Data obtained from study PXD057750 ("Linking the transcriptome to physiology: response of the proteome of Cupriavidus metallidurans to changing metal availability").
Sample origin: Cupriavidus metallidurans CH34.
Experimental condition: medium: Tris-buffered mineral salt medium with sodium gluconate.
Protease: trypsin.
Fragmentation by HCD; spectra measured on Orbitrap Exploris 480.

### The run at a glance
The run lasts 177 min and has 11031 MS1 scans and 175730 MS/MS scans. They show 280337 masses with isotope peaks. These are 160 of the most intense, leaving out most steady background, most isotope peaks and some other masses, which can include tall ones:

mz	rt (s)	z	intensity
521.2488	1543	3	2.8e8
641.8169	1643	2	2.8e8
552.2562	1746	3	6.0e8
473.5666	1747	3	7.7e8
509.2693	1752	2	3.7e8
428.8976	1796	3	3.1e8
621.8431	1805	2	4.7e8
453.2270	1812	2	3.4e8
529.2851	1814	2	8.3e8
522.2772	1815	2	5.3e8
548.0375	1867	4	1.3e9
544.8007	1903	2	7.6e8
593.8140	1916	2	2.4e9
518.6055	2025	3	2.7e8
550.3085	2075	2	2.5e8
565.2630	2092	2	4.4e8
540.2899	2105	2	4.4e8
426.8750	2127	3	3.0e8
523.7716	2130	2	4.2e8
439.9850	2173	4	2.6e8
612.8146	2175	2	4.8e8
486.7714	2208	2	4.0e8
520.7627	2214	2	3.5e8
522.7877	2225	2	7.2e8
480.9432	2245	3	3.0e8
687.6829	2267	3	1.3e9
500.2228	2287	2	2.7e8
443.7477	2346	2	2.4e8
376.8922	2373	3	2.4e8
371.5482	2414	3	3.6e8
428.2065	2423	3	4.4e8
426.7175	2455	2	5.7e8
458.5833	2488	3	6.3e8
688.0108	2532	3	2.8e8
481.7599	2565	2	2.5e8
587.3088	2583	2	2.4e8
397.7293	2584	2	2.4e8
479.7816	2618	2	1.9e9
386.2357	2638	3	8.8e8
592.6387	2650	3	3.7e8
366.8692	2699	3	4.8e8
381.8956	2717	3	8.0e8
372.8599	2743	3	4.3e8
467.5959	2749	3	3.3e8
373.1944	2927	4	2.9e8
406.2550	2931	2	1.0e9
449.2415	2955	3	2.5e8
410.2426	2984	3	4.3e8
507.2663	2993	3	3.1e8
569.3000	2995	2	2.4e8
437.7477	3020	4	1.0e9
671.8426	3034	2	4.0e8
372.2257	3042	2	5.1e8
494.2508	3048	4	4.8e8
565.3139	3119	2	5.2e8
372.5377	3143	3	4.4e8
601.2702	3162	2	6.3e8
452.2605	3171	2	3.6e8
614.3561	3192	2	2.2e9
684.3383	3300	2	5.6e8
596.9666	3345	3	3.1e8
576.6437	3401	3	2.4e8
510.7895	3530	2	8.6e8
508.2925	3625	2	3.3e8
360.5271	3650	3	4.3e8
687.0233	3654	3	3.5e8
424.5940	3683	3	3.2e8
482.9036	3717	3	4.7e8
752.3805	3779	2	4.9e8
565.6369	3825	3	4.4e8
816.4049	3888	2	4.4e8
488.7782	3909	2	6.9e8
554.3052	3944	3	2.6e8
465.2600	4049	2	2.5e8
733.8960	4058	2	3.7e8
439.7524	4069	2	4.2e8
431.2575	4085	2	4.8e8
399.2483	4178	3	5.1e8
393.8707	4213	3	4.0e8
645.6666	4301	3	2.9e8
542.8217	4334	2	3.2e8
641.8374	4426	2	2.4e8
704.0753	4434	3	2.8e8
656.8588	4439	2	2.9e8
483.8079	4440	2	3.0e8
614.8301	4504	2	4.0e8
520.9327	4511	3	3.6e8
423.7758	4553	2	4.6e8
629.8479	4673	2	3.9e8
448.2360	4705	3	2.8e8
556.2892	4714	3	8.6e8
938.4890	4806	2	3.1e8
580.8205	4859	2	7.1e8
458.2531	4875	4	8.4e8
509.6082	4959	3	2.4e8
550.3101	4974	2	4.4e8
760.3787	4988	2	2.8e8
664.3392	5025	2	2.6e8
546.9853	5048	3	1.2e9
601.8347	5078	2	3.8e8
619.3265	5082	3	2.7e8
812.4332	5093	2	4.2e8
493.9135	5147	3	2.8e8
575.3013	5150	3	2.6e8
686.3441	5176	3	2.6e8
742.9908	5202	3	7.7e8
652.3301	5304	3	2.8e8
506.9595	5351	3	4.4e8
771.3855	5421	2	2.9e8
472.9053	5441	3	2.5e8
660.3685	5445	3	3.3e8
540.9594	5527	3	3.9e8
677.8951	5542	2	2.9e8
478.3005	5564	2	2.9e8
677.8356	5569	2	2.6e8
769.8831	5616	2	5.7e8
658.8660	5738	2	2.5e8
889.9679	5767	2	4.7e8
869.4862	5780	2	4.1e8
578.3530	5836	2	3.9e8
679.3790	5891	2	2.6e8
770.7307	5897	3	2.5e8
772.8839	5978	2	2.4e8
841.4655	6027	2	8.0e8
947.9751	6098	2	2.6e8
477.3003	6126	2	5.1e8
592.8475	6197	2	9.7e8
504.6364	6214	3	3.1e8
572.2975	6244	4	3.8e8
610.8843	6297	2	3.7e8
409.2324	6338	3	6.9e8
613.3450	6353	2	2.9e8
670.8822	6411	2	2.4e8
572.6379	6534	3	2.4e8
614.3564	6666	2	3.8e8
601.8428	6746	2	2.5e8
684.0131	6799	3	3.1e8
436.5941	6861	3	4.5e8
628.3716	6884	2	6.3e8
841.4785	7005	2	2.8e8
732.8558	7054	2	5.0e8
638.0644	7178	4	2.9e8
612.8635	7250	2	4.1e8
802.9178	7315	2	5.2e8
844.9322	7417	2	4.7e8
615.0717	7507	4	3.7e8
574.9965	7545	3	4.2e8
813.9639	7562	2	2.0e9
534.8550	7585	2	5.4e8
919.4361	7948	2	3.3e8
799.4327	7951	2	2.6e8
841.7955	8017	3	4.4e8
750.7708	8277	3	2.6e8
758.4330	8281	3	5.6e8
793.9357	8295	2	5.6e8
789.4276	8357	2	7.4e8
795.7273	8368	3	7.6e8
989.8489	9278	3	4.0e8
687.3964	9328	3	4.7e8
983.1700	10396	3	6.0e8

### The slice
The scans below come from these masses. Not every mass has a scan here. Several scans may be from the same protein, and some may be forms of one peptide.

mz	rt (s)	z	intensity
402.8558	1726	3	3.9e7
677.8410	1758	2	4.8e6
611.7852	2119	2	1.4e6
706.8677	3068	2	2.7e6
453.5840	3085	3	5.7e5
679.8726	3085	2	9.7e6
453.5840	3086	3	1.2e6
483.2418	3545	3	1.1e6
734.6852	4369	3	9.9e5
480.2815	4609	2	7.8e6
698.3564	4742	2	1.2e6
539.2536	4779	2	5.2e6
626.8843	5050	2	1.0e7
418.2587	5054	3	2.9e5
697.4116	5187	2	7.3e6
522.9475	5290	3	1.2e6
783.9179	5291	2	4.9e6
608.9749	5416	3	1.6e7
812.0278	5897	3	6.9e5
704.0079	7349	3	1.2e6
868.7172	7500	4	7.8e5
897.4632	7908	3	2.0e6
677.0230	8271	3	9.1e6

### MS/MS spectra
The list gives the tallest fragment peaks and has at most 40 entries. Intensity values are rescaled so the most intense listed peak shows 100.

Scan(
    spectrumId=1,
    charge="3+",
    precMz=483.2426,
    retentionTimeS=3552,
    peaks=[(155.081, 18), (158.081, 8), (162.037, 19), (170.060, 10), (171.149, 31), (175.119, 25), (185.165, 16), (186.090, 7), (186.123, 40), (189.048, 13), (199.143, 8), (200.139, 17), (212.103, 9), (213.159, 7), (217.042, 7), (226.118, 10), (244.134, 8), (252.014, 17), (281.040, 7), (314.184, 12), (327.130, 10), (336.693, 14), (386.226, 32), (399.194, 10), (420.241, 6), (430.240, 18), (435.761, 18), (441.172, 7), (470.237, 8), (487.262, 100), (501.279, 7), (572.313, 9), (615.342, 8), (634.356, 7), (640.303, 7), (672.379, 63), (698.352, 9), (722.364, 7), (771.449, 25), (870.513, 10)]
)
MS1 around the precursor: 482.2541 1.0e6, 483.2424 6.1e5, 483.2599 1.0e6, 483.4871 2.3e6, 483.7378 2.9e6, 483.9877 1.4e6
Best match: ANLQAC[Carbamidomethyl]FAAAPSAR (0.90)
Protein: Carboxypeptidase regulatory-like domain-containing protein (Rmet_1402, Q1LNJ1)
Interpreted peaks: {"y_1": 175.119, "b_2": 186.090, "y_4": 430.240, "y_5": 501.279, "y_6": 572.313}

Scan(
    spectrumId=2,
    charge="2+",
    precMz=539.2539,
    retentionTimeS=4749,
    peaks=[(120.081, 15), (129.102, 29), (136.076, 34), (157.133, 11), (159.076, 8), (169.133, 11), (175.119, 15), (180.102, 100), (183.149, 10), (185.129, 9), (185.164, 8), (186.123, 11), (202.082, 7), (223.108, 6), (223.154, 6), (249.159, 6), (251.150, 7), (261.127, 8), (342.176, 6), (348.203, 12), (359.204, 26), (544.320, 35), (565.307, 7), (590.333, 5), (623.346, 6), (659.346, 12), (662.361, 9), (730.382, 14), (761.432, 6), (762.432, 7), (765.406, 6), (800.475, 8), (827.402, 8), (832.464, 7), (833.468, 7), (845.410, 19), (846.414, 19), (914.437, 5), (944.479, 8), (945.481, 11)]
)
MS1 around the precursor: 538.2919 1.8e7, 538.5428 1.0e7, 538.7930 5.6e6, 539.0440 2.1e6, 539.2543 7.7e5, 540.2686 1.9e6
Best match: YSFDVSGFR (0.99)
Protein: Carboxypeptidase regulatory-like domain-containing protein (Rmet_1402, Q1LNJ1)
Interpreted peaks: {"imm F": 120.081, "imm Y": 136.076, "y_1": 175.119, "a_2": 223.108, "y_5": 565.307, "y_7": 827.402, "y_8": 914.437}

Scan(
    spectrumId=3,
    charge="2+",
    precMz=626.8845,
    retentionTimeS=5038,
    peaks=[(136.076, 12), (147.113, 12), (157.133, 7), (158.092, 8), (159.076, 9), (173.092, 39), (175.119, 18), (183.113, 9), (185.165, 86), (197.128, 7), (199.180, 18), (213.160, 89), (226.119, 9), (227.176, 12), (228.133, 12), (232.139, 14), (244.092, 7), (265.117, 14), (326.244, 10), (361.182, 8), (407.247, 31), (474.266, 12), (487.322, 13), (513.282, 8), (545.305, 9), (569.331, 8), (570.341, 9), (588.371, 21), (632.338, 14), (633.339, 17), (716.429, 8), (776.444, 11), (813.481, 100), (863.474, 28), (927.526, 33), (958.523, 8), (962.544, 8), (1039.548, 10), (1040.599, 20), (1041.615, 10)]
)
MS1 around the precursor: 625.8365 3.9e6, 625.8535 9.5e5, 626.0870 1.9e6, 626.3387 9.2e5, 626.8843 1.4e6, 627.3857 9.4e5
Best match: VLLNPQTGLGIK (0.99)
Protein: Carboxypeptidase regulatory-like domain-containing protein (Rmet_1402, Q1LNJ1)
Interpreted peaks: {"y_1": 147.113, "internal-TG": 159.076, "a_2": 185.165, "internal-LL-CO": 199.180, "b_2": 213.160, "internal-PQ": 226.119, "internal-LL": 227.176, "internal-LN": 228.133, "b_3": 326.244, "y_8^2": 407.247, "y_5": 487.322, "y_6": 588.371, "y_7": 716.429, "y_8": 813.481, "y_9": 927.526, "y_10": 1040.599}
Another precursor seems to contribute: RIEIGKENTIIIDGAGDASAIEGR, charge 4, m/z 625.34; its peaks: y_1 175.119, y_2 232.139, y_3 361.182, y_4 474.266, y_5 545.305, y_6 632.338

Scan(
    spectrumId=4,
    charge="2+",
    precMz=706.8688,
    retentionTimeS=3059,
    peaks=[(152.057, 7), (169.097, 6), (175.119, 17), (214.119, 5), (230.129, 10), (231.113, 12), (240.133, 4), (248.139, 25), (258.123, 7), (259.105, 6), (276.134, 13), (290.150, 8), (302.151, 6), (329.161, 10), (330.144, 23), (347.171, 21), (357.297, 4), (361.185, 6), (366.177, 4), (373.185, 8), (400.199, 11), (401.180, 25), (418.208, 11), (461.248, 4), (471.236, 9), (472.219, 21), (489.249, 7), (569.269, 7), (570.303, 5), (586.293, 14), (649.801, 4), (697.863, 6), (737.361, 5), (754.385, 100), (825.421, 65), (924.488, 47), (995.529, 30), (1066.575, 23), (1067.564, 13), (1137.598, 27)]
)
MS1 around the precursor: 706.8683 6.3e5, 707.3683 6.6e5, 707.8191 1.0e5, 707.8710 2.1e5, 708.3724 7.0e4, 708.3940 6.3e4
Best match: QFAAAVAPAPAAGDR (0.98)
Protein: Carboxypeptidase regulatory-like domain-containing protein (Rmet_1402, Q1LNJ1)
Interpreted peaks: {"internal-AP": 169.097, "y_1": 175.119, "internal-AAA": 214.119, "internal-APA": 240.133, "a_2": 248.139, "b_2-H2O": 258.123, "b_2-NH3": 259.105, "b_2": 276.134, "internal-FAA": 290.150, "b_3-H2O": 329.161, "b_3-NH3": 330.144, "b_3": 347.171, "internal-FAAA": 361.185, "b_4-H2O": 400.199, "b_4-NH3": 401.180, "b_4": 418.208, "a_5": 461.248, "b_5-H2O": 471.236, "b_5-NH3": 472.219, "b_5": 489.249, "y_6-NH3": 569.269, "b_6-H2O": 570.303, "y_6": 586.293, "prec-H2O^2": 697.863, "y_8-NH3": 737.361, "y_8": 754.385, "y_9": 825.421, "b_10": 924.488, "b_11": 995.529, "b_12": 1066.575, "y_13": 1137.598}

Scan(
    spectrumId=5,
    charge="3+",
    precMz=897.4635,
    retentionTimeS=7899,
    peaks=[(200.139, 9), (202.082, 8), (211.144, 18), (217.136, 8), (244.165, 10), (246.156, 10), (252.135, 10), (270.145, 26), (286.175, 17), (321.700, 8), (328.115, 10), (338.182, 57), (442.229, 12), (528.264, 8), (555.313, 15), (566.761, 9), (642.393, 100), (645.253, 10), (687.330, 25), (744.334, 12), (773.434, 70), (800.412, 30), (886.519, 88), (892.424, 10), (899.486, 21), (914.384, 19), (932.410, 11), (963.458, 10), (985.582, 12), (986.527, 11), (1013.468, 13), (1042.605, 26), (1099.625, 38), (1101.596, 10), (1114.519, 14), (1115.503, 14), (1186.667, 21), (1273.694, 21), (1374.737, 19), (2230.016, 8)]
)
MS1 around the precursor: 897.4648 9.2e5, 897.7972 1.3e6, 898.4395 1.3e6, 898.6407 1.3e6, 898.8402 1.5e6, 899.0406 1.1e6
Best match: TALPATPDDSFTVTSSGGVLMPSVIAR (0.90)
Protein: Carboxypeptidase regulatory-like domain-containing protein (Rmet_1402, Q1LNJ1)
Interpreted peaks: {"internal-SGG": 202.082, "internal-LP": 211.144, "y_2": 246.156, "internal-PAT-H2O": 252.135, "internal-PAT": 270.145, "b_3": 286.175, "y_6^2": 321.700, "internal-PDD": 328.115, "b_6": 555.313, "y_6": 642.393, "y_7": 773.434, "y_8": 886.519, "y_9": 985.582, "y_10": 1042.605, "y_11": 1099.625, "y_12": 1186.667, "y_13": 1273.694, "y_14": 1374.737}

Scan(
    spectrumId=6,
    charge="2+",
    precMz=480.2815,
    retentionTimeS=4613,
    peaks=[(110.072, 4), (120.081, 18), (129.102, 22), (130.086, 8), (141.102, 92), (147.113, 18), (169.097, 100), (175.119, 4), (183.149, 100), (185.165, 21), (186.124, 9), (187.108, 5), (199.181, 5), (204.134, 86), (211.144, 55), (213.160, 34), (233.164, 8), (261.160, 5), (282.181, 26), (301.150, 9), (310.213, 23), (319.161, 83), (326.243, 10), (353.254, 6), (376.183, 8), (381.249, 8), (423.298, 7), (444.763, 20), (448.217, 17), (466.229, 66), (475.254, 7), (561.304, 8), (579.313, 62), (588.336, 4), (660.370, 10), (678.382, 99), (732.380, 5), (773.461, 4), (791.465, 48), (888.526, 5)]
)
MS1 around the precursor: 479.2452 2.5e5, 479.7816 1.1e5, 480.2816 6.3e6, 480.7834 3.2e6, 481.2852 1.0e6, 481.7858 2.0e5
Best match: APIVLFN[Deamidated]GK (0.99)
Protein: Carboxypeptidase regulatory-like domain-containing protein (Rmet_1402, Q1LNJ1)
Interpreted peaks: {"imm F": 120.081, "y_1-H2O": 129.102, "y_1-NH3": 130.086, "a_2": 141.102, "y_1": 147.113, "b_2": 169.097, "internal-PI-CO": 183.149, "internal-IV-CO": 185.165, "y_2-H2O": 186.124, "y_2-NH3": 187.108, "y_2": 204.134, "internal-PI": 211.144, "internal-IV": 213.160, "internal-LF-CO": 233.164, "internal-LF": 261.160, "b_3": 282.181, "y_3-H2O": 301.150, "internal-PIV": 310.213, "y_3": 319.161, "internal-IVL": 326.243, "a_4": 353.254, "b_4": 381.249, "internal-PIVL": 423.298, "y_8^2": 444.763, "y_4-H2O": 448.217, "y_4": 466.229, "internal-VLFN[Deamidated]": 475.254, "y_5": 579.313, "y_6": 678.382, "y_7": 791.465, "y_8": 888.526}

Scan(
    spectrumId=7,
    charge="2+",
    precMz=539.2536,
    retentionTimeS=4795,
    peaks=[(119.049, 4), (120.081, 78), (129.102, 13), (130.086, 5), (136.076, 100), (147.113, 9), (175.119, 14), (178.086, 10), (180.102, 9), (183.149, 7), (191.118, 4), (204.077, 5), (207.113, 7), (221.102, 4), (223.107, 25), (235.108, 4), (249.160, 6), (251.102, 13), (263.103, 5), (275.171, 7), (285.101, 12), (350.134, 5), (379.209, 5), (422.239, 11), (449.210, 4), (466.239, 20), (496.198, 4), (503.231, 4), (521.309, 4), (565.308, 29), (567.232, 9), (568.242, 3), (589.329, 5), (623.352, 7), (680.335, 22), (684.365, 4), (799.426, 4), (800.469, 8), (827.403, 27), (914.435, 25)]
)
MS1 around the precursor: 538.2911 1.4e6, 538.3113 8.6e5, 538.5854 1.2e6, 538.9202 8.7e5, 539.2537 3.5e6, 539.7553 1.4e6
Same precursor as scan 2. Recurring here: scan 2's y_1, y_5, y_7 and y_8.
Best match: YSFDVSGFR (0.99)
Protein: Carboxypeptidase regulatory-like domain-containing protein (Rmet_1402, Q1LNJ1)
Interpreted peaks: {"imm F": 120.081, "imm Y": 136.076, "y_1": 175.119, "internal-SF-CO": 207.113, "a_2": 223.107, "internal-SF": 235.108, "b_2": 251.102, "internal-FD": 263.103, "internal-SFD": 350.134, "y_3": 379.209, "y_4-NH3": 449.210, "y_4": 466.239, "y_5": 565.308, "y_6": 680.335, "y_7": 827.403, "y_8": 914.435}

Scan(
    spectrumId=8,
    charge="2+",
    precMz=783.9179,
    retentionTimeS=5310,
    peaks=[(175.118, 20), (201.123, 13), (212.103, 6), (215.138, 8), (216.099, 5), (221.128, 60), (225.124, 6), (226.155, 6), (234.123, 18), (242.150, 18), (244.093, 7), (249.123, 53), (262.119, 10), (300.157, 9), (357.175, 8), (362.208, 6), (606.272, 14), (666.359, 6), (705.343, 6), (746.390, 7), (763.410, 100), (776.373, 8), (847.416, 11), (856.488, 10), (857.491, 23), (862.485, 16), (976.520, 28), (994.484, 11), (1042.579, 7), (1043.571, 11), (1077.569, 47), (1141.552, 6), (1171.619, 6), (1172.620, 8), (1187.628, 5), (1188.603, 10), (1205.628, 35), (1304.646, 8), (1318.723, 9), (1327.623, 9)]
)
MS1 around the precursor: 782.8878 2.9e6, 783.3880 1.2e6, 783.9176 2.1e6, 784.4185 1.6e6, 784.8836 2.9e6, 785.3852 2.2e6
Best match: TFIQTNVPSYLQR (0.99)
Protein: Carboxypeptidase regulatory-like domain-containing protein (Rmet_1402, Q1LNJ1)
Interpreted peaks: {"y_1": 175.118, "internal-TN": 216.099, "a_2": 221.128, "b_2": 249.123, "b_3": 362.208, "y_5": 666.359, "y_6-NH3": 746.390, "y_6": 763.410, "y_7": 862.485, "y_8": 976.520, "y_9": 1077.569, "y_10-H2O": 1187.628, "y_10-NH3": 1188.603, "y_10": 1205.628, "y_11": 1318.723}
Another precursor seems to contribute: IQDAFFAAVGGTDEK, charge 2, m/z 784.88; its peaks: b_2 242.150, b_3 357.175, y_6 606.272, y_7 705.343, y_8 776.373, y_9 847.416, y_10 994.484, y_11 1141.552, y_13 1327.623

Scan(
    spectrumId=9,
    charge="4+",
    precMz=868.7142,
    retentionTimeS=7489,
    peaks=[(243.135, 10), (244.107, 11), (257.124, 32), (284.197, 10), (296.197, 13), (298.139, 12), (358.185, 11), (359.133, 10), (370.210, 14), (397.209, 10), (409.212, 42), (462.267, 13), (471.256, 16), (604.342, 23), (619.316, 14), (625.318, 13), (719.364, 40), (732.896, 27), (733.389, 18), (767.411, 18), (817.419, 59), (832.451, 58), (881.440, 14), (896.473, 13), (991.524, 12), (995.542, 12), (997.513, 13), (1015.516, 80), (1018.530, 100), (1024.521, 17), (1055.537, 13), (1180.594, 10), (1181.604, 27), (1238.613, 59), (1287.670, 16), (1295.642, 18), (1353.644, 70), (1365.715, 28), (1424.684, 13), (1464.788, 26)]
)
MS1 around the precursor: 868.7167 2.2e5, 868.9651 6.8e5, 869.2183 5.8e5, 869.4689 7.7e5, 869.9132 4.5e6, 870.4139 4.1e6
Best match: GAQLTGGSIPEAVLDANALTKPPAALPTPTASTNAR (0.90)
Protein: Carboxypeptidase regulatory-like domain-containing protein (Rmet_1402, Q1LNJ1)
Interpreted peaks: {"b_3": 257.124, "internal-AVL": 284.197, "internal-PEA": 298.139, "b_4": 370.210, "internal-PEAV": 397.209, "y_8^2": 409.212, "b_5": 471.256, "y_6": 619.316, "internal-PEAVLD": 625.318, "y_15^2": 732.896, "b_9-H2O": 767.411, "y_8": 817.419, "y_27^3": 896.473, "b_21-H2O^2": 995.542, "y_10-H2O": 997.513, "y_10": 1015.516, "b_13": 1181.604, "y_15": 1464.788}

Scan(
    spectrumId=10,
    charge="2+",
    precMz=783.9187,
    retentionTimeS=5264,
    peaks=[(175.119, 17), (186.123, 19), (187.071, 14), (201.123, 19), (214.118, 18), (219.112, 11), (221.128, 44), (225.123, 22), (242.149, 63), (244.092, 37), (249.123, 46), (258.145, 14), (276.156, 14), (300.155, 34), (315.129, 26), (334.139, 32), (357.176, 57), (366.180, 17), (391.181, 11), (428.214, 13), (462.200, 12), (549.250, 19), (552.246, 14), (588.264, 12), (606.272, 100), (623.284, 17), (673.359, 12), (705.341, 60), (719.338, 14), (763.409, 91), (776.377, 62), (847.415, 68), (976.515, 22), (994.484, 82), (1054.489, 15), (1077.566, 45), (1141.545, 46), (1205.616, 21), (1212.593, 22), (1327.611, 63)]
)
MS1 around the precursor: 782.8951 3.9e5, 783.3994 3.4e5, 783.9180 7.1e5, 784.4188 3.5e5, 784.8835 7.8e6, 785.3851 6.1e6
Same precursor as scan 8. Shared peaks include scan 8's b_2, y_1, y_6, y_8, y_9 and y_10.
Best match: TFIQTNVPSYLQR (0.99)
Protein: Carboxypeptidase regulatory-like domain-containing protein (Rmet_1402, Q1LNJ1)
Interpreted peaks: {"y_1": 175.119, "a_2": 221.128, "b_2": 249.123, "y_6": 763.409, "y_8": 976.515, "y_9": 1077.566, "y_10": 1205.616}
Another precursor seems to contribute: IQDAFFAAVGGTDEK, charge 2, m/z 784.88; its peaks: b_2 242.149, y_2 276.156, b_3 357.176, y_3 391.181, b_4 428.214, y_5 549.250, y_6 606.272, y_7 705.341, y_8 776.377, y_9 847.415, y_10 994.484, y_11 1141.545, y_12 1212.593, y_13 1327.611

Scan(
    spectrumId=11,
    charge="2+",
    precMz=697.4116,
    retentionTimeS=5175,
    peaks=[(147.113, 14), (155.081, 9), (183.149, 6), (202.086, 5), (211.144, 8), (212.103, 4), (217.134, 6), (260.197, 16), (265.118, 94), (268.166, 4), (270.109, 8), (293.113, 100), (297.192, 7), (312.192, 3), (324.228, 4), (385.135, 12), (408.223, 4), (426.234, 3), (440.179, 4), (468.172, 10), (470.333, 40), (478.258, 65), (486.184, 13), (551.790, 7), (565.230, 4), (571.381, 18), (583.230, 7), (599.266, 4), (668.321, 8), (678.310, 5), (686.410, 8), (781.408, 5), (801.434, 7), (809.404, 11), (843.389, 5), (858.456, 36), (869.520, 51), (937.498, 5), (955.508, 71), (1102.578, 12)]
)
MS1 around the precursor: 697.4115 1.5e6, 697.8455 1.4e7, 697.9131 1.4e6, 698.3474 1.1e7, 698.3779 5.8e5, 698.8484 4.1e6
Best match: VTGPGLPSAGVVLAR (0.60)
Protein: Carboxypeptidase regulatory-like domain-containing protein (Rmet_1402, Q1LNJ1), if the peptide is right
Interpreted peaks: {"y_9": 869.520}
Another precursor seems to contribute: YEFPGDDTPIIK, charge 2, m/z 697.85; its peaks: y_1 147.113, y_2 260.197, b_2 293.113, b_3 440.179, y_4 470.333, y_5 571.381, y_6 686.410, y_7 801.434, y_8 858.456, y_9 955.508, y_10 1102.578

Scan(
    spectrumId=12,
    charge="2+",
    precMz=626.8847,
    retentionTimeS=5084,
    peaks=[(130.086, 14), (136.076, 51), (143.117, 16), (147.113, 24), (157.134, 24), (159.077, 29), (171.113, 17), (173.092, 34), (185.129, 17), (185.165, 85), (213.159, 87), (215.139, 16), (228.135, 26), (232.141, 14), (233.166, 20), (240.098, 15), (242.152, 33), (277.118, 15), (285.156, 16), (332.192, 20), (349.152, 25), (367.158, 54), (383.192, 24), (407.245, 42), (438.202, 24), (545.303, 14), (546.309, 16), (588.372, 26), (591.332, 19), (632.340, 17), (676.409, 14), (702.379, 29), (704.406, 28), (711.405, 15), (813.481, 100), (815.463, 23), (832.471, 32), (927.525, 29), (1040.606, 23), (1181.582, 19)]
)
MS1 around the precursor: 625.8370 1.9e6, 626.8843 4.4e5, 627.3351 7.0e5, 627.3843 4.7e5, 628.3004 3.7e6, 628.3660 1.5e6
The same precursor as scan 3. The peaks in common include that scan's b_2, y_1, y_6, y_8, y_8^2, y_9 and y_10.
Best match: VLLNPQTGLGIK (0.90)
Protein: Carboxypeptidase regulatory-like domain-containing protein (Rmet_1402, Q1LNJ1)
Interpreted peaks: {"y_1-NH3": 130.086, "y_1": 147.113, "a_2": 185.165, "b_2": 213.159, "internal-GLG": 228.135, "y_8^2": 407.245, "y_6": 588.372, "y_8": 813.481, "y_9": 927.525, "y_10": 1040.606}

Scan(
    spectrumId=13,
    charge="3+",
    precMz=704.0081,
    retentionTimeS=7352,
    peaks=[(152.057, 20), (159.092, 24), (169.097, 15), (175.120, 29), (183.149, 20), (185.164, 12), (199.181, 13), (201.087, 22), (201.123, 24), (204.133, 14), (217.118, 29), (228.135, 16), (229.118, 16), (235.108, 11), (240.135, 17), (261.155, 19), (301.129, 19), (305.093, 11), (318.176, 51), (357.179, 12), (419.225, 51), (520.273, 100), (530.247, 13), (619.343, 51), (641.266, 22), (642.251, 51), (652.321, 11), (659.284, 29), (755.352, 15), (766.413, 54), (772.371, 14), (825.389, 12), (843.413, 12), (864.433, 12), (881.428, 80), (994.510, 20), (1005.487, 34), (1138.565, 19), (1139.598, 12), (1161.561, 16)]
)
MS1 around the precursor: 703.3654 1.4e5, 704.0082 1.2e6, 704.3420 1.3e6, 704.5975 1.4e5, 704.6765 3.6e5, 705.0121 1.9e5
Best match: QTWNEIAEGSLDFVTTGGGK (0.99)
Protein: Carboxypeptidase regulatory-like domain-containing protein (Rmet_1402, Q1LNJ1)
Interpreted peaks: {"imm W": 159.092, "internal-AE": 201.087, "internal-SL": 201.123, "y_2": 204.133, "internal-LD": 229.118, "y_3": 261.155, "internal-WN": 301.129, "y_4": 318.176, "internal-NEI": 357.179, "y_5": 419.225, "y_6": 520.273, "y_7": 619.343, "b_5-H2O": 641.266, "b_5-NH3": 642.251, "b_5": 659.284, "y_8": 766.413, "b_6": 772.371, "b_7-H2O": 825.389, "b_7": 843.413, "y_9": 881.428, "y_10": 994.510, "y_12": 1138.565}

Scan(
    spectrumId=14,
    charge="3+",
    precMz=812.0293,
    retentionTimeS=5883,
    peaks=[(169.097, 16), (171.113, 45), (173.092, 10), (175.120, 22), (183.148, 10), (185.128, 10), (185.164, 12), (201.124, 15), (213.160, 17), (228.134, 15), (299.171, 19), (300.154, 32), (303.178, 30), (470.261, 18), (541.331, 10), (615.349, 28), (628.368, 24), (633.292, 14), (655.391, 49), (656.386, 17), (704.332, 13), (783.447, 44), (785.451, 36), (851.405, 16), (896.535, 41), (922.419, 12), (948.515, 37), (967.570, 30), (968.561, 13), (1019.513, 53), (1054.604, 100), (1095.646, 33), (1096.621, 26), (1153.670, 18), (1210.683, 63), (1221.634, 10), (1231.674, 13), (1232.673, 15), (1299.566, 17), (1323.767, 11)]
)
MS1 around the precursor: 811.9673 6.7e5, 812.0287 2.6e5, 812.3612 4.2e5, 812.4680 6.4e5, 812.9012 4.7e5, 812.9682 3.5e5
Best match: QGSSAFVSC[Carbamidomethyl]N[Deamidated]GATFPAFASAGDQR (0.60)
Protein: Carboxypeptidase regulatory-like domain-containing protein (Rmet_1402, Q1LNJ1), if the peptide is right
Interpreted peaks: {"y_1": 175.120, "y_2": 303.178, "y_6": 633.292, "y_7": 704.332, "y_8": 851.405}

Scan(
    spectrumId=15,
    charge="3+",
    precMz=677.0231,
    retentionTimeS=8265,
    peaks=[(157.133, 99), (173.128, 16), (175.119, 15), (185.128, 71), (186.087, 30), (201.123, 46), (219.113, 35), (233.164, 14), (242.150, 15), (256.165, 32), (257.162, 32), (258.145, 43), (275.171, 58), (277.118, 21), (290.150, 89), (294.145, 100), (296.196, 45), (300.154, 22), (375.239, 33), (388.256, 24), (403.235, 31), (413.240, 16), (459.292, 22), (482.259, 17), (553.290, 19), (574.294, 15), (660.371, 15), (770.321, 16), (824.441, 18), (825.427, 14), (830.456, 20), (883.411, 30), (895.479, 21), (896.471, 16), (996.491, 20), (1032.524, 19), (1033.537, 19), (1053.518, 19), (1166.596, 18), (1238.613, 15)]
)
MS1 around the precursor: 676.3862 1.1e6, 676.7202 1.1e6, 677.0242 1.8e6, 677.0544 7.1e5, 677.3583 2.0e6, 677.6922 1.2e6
Best match: ALAFGRQ[Deamidated]FAAAVAPAPAAGDR (0.25); alternatively ALAFGR[Deamidated]QFAAAVAPAPAAGDR (0.15)
Positional isomers that this scan does not fully resolve.
Protein: Carboxypeptidase regulatory-like domain-containing protein (Rmet_1402, Q1LNJ1), if the peptide is right
Interpreted peaks under the best match: {"a_2": 157.133, "y_1": 175.119, "b_2": 185.128, "internal-AAV": 242.150, "b_3": 256.165, "y_2": 290.150, "a_4": 375.239, "b_4": 403.235, "b_9^2": 482.259, "b_11^2": 553.290, "y_9": 825.427}

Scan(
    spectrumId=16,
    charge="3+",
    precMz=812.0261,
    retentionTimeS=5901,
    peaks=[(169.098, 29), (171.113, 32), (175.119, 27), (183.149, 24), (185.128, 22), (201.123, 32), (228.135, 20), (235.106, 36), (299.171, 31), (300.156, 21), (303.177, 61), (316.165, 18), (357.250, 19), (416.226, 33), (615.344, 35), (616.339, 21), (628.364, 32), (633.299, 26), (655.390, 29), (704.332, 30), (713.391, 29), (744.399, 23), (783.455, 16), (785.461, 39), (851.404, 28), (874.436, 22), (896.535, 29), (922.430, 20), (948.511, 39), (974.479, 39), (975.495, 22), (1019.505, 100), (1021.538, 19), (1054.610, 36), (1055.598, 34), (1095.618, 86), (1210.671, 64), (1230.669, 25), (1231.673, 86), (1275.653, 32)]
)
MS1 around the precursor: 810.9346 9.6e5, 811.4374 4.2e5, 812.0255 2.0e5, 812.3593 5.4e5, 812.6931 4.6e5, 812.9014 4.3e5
Best match: QGSSAFVSC[Carbamidomethyl]N[Deamidated]GATFPAFASAGDQR (0.90)
Protein: Carboxypeptidase regulatory-like domain-containing protein (Rmet_1402, Q1LNJ1)
Interpreted peaks: {"y_1": 175.119, "y_2": 303.177, "internal-FPA": 316.165, "y_6": 633.299, "y_7": 704.332, "y_8": 851.404, "y_9": 922.430, "y_10": 1019.505}

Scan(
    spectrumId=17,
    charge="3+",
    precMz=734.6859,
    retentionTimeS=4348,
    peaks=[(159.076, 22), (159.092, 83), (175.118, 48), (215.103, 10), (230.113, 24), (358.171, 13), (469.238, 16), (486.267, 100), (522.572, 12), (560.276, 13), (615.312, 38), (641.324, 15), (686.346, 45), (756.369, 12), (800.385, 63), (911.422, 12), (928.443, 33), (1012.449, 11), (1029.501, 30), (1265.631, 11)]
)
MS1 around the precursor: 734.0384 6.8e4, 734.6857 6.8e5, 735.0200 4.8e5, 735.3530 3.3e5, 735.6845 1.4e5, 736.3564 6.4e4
Best match: TGAQTTVDVNWTQNAEPVDR (0.99)
Protein: Carboxypeptidase regulatory-like domain-containing protein (Rmet_1402, Q1LNJ1)
Interpreted peaks: {"b_2": 159.076, "imm W": 159.092, "y_1": 175.118, "internal-VD": 215.103, "b_3": 230.113, "b_4": 358.171, "y_4-NH3": 469.238, "y_4": 486.267, "b_6": 560.276, "y_5": 615.312, "b_7-H2O": 641.324, "y_6": 686.346, "y_7": 800.385, "y_8-NH3": 911.422, "y_8": 928.443, "y_9": 1029.501}

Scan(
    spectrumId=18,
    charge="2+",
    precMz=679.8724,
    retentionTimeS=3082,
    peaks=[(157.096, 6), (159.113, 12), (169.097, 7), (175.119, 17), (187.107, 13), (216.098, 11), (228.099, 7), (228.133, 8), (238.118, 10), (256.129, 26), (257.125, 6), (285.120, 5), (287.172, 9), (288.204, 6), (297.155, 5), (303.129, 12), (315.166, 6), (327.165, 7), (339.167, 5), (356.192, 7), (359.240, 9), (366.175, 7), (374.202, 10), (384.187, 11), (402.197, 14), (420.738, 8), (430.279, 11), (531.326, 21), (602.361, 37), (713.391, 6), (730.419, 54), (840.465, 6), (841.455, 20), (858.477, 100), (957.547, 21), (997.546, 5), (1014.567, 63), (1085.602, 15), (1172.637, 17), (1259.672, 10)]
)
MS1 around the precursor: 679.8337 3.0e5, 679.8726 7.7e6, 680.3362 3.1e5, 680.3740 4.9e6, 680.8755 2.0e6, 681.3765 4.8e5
Best match: VSSAGVQQATAALR (0.99)
Protein: Carboxypeptidase regulatory-like domain-containing protein (Rmet_1402, Q1LNJ1)
Interpreted peaks: {"internal-GV": 157.096, "a_2": 159.113, "b_2-H2O": 169.097, "y_1": 175.119, "b_2": 187.107, "internal-SAG": 216.098, "internal-VQ": 228.133, "b_3-H2O": 256.129, "internal-QQ": 257.125, "y_2": 288.204, "internal-SSAG": 303.129, "internal-SAGV": 315.166, "b_4-H2O": 327.165, "internal-VQQ": 356.192, "y_3": 359.240, "a_5": 374.202, "b_5-H2O": 384.187, "b_5": 402.197, "y_8-H2O^2": 420.738, "y_4": 430.279, "y_5": 531.326, "y_6": 602.361, "y_7-NH3": 713.391, "y_7": 730.419, "y_8-H2O": 840.465, "y_8-NH3": 841.455, "y_8": 858.477, "y_9": 957.547, "y_10-NH3": 997.546, "y_10": 1014.567, "y_11": 1085.602, "y_12": 1172.637, "y_13": 1259.672}

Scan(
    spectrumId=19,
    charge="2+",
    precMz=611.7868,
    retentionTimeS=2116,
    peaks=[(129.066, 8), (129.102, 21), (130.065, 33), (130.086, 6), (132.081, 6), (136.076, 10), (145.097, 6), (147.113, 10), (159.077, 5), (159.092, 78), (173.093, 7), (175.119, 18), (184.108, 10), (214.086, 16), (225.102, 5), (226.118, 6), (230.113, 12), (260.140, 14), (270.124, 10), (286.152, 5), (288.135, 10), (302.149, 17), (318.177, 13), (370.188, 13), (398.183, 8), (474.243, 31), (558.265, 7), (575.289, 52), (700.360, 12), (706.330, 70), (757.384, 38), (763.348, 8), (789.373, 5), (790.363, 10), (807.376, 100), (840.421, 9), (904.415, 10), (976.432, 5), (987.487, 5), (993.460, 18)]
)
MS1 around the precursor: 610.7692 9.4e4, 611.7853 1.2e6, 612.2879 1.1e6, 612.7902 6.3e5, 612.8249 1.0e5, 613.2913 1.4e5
Best match: AGTWTMTGNQR (0.99)
Protein: Carboxypeptidase regulatory-like domain-containing protein (Rmet_1402, Q1LNJ1)
Interpreted peaks: {"b_2": 129.066, "internal-GT": 159.077, "imm W": 159.092, "y_1": 175.119, "b_3": 230.113, "internal-TW-CO": 260.140, "internal-TW-H2O": 270.124, "y_2-NH3": 286.152, "internal-TW": 288.135, "b_4-H2O": 398.183, "y_4": 474.243, "y_5-NH3": 558.265, "y_5": 575.289, "y_6": 706.330, "y_7-H2O": 789.373, "y_7": 807.376, "y_8-NH3": 976.432, "y_8": 993.460}

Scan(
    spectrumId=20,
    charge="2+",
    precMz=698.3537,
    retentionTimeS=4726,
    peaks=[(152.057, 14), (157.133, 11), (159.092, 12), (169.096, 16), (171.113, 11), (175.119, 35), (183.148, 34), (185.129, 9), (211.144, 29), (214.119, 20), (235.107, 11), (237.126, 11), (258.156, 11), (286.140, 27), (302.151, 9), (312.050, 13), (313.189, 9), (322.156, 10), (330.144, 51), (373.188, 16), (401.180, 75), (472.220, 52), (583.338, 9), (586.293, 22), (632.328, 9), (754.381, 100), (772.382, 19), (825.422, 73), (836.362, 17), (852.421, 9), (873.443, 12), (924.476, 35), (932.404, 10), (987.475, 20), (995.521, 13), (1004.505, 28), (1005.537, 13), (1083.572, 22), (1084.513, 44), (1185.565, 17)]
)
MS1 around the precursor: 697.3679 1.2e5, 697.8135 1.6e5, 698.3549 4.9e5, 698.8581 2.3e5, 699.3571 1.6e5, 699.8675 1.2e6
Against scan 4, this peptide measures about 17.03 Da lighter. The peaks in common include that scan's y_1, y_6, y_8 and y_9. Shifted by that mass: scan 4's b_3 to 330.144, b_4 to 401.180, b_5 to 472.220.
Best match: [Gln->pyro-Glu]-QFAAAVAPAPAAGDR (0.99)
Protein: Carboxypeptidase regulatory-like domain-containing protein (Rmet_1402, Q1LNJ1)
Interpreted peaks: {"internal-AP": 169.096, "internal-AV": 171.113, "y_1": 175.119, "internal-AAA": 214.119, "a_3": 302.151, "b_3": 330.144, "a_4": 373.188, "b_4": 401.180, "b_5": 472.220, "y_6": 586.293, "y_8": 754.381, "y_9": 825.422, "y_10": 924.476, "y_11": 995.521}

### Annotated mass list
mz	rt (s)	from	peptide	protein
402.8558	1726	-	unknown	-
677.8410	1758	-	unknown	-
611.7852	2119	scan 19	AGTWTMTGNQR	Carboxypeptidase regulatory-like domain-containing protein (Q1LNJ1)
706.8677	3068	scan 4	QFAAAVAPAPAAGDR	Carboxypeptidase regulatory-like domain-containing protein (Q1LNJ1)
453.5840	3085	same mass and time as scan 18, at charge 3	VSSAGVQQATAALR	Carboxypeptidase regulatory-like domain-containing protein (Q1LNJ1)
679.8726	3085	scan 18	VSSAGVQQATAALR	Carboxypeptidase regulatory-like domain-containing protein (Q1LNJ1)
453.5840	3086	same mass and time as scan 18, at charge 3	VSSAGVQQATAALR	Carboxypeptidase regulatory-like domain-containing protein (Q1LNJ1)
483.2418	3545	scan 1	ANLQAC[Carbamidomethyl]FAAAPSAR	Carboxypeptidase regulatory-like domain-containing protein (Q1LNJ1)
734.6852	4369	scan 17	TGAQTTVDVNWTQNAEPVDR	Carboxypeptidase regulatory-like domain-containing protein (Q1LNJ1)
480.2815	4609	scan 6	APIVLFN[Deamidated]GK	Carboxypeptidase regulatory-like domain-containing protein (Q1LNJ1)
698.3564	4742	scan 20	[Gln->pyro-Glu]-QFAAAVAPAPAAGDR	Carboxypeptidase regulatory-like domain-containing protein (Q1LNJ1)
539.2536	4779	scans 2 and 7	YSFDVSGFR	Carboxypeptidase regulatory-like domain-containing protein (Q1LNJ1)
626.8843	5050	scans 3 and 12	VLLNPQTGLGIK	Carboxypeptidase regulatory-like domain-containing protein (Q1LNJ1)
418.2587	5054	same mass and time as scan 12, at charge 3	VLLNPQTGLGIK	Carboxypeptidase regulatory-like domain-containing protein (Q1LNJ1)
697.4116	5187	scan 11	VTGPGLPSAGVVLAR (uncertain)	Carboxypeptidase regulatory-like domain-containing protein (Q1LNJ1), if the peptide is right
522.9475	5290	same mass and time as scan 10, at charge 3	TFIQTNVPSYLQR	Carboxypeptidase regulatory-like domain-containing protein (Q1LNJ1)
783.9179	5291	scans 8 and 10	TFIQTNVPSYLQR	Carboxypeptidase regulatory-like domain-containing protein (Q1LNJ1)
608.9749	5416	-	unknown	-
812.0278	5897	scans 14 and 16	QGSSAFVSC[Carbamidomethyl]N[Deamidated]GATFPAFASAGDQR	Carboxypeptidase regulatory-like domain-containing protein (Q1LNJ1)
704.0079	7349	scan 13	QTWNEIAEGSLDFVTTGGGK	Carboxypeptidase regulatory-like domain-containing protein (Q1LNJ1)
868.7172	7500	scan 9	GAQLTGGSIPEAVLDANALTKPPAALPTPTASTNAR	Carboxypeptidase regulatory-like domain-containing protein (Q1LNJ1)
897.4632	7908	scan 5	TALPATPDDSFTVTSSGGVLMPSVIAR	Carboxypeptidase regulatory-like domain-containing protein (Q1LNJ1)
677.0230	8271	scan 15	ALAFGRQ[Deamidated]FAAAVAPAPAAGDR (only a guess)	Carboxypeptidase regulatory-like domain-containing protein (Q1LNJ1), if the peptide is right

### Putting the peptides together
- Scans 1, 2, 3, 4, 5, 6, 7, 8, 9, 10, 12, 13, 16, 17, 18, 19 and 20: 13 peptides of Carboxypeptidase regulatory-like domain-containing protein (Rmet_1402, Q1LNJ1). These scans cover residues 89-97, 162-175, 228-263, 270-283, 328-336, 368-378, 410-421, 543-609, 616-643 and 652-675 of its 698 residues. Scans 11, 14 and 15 may belong here too.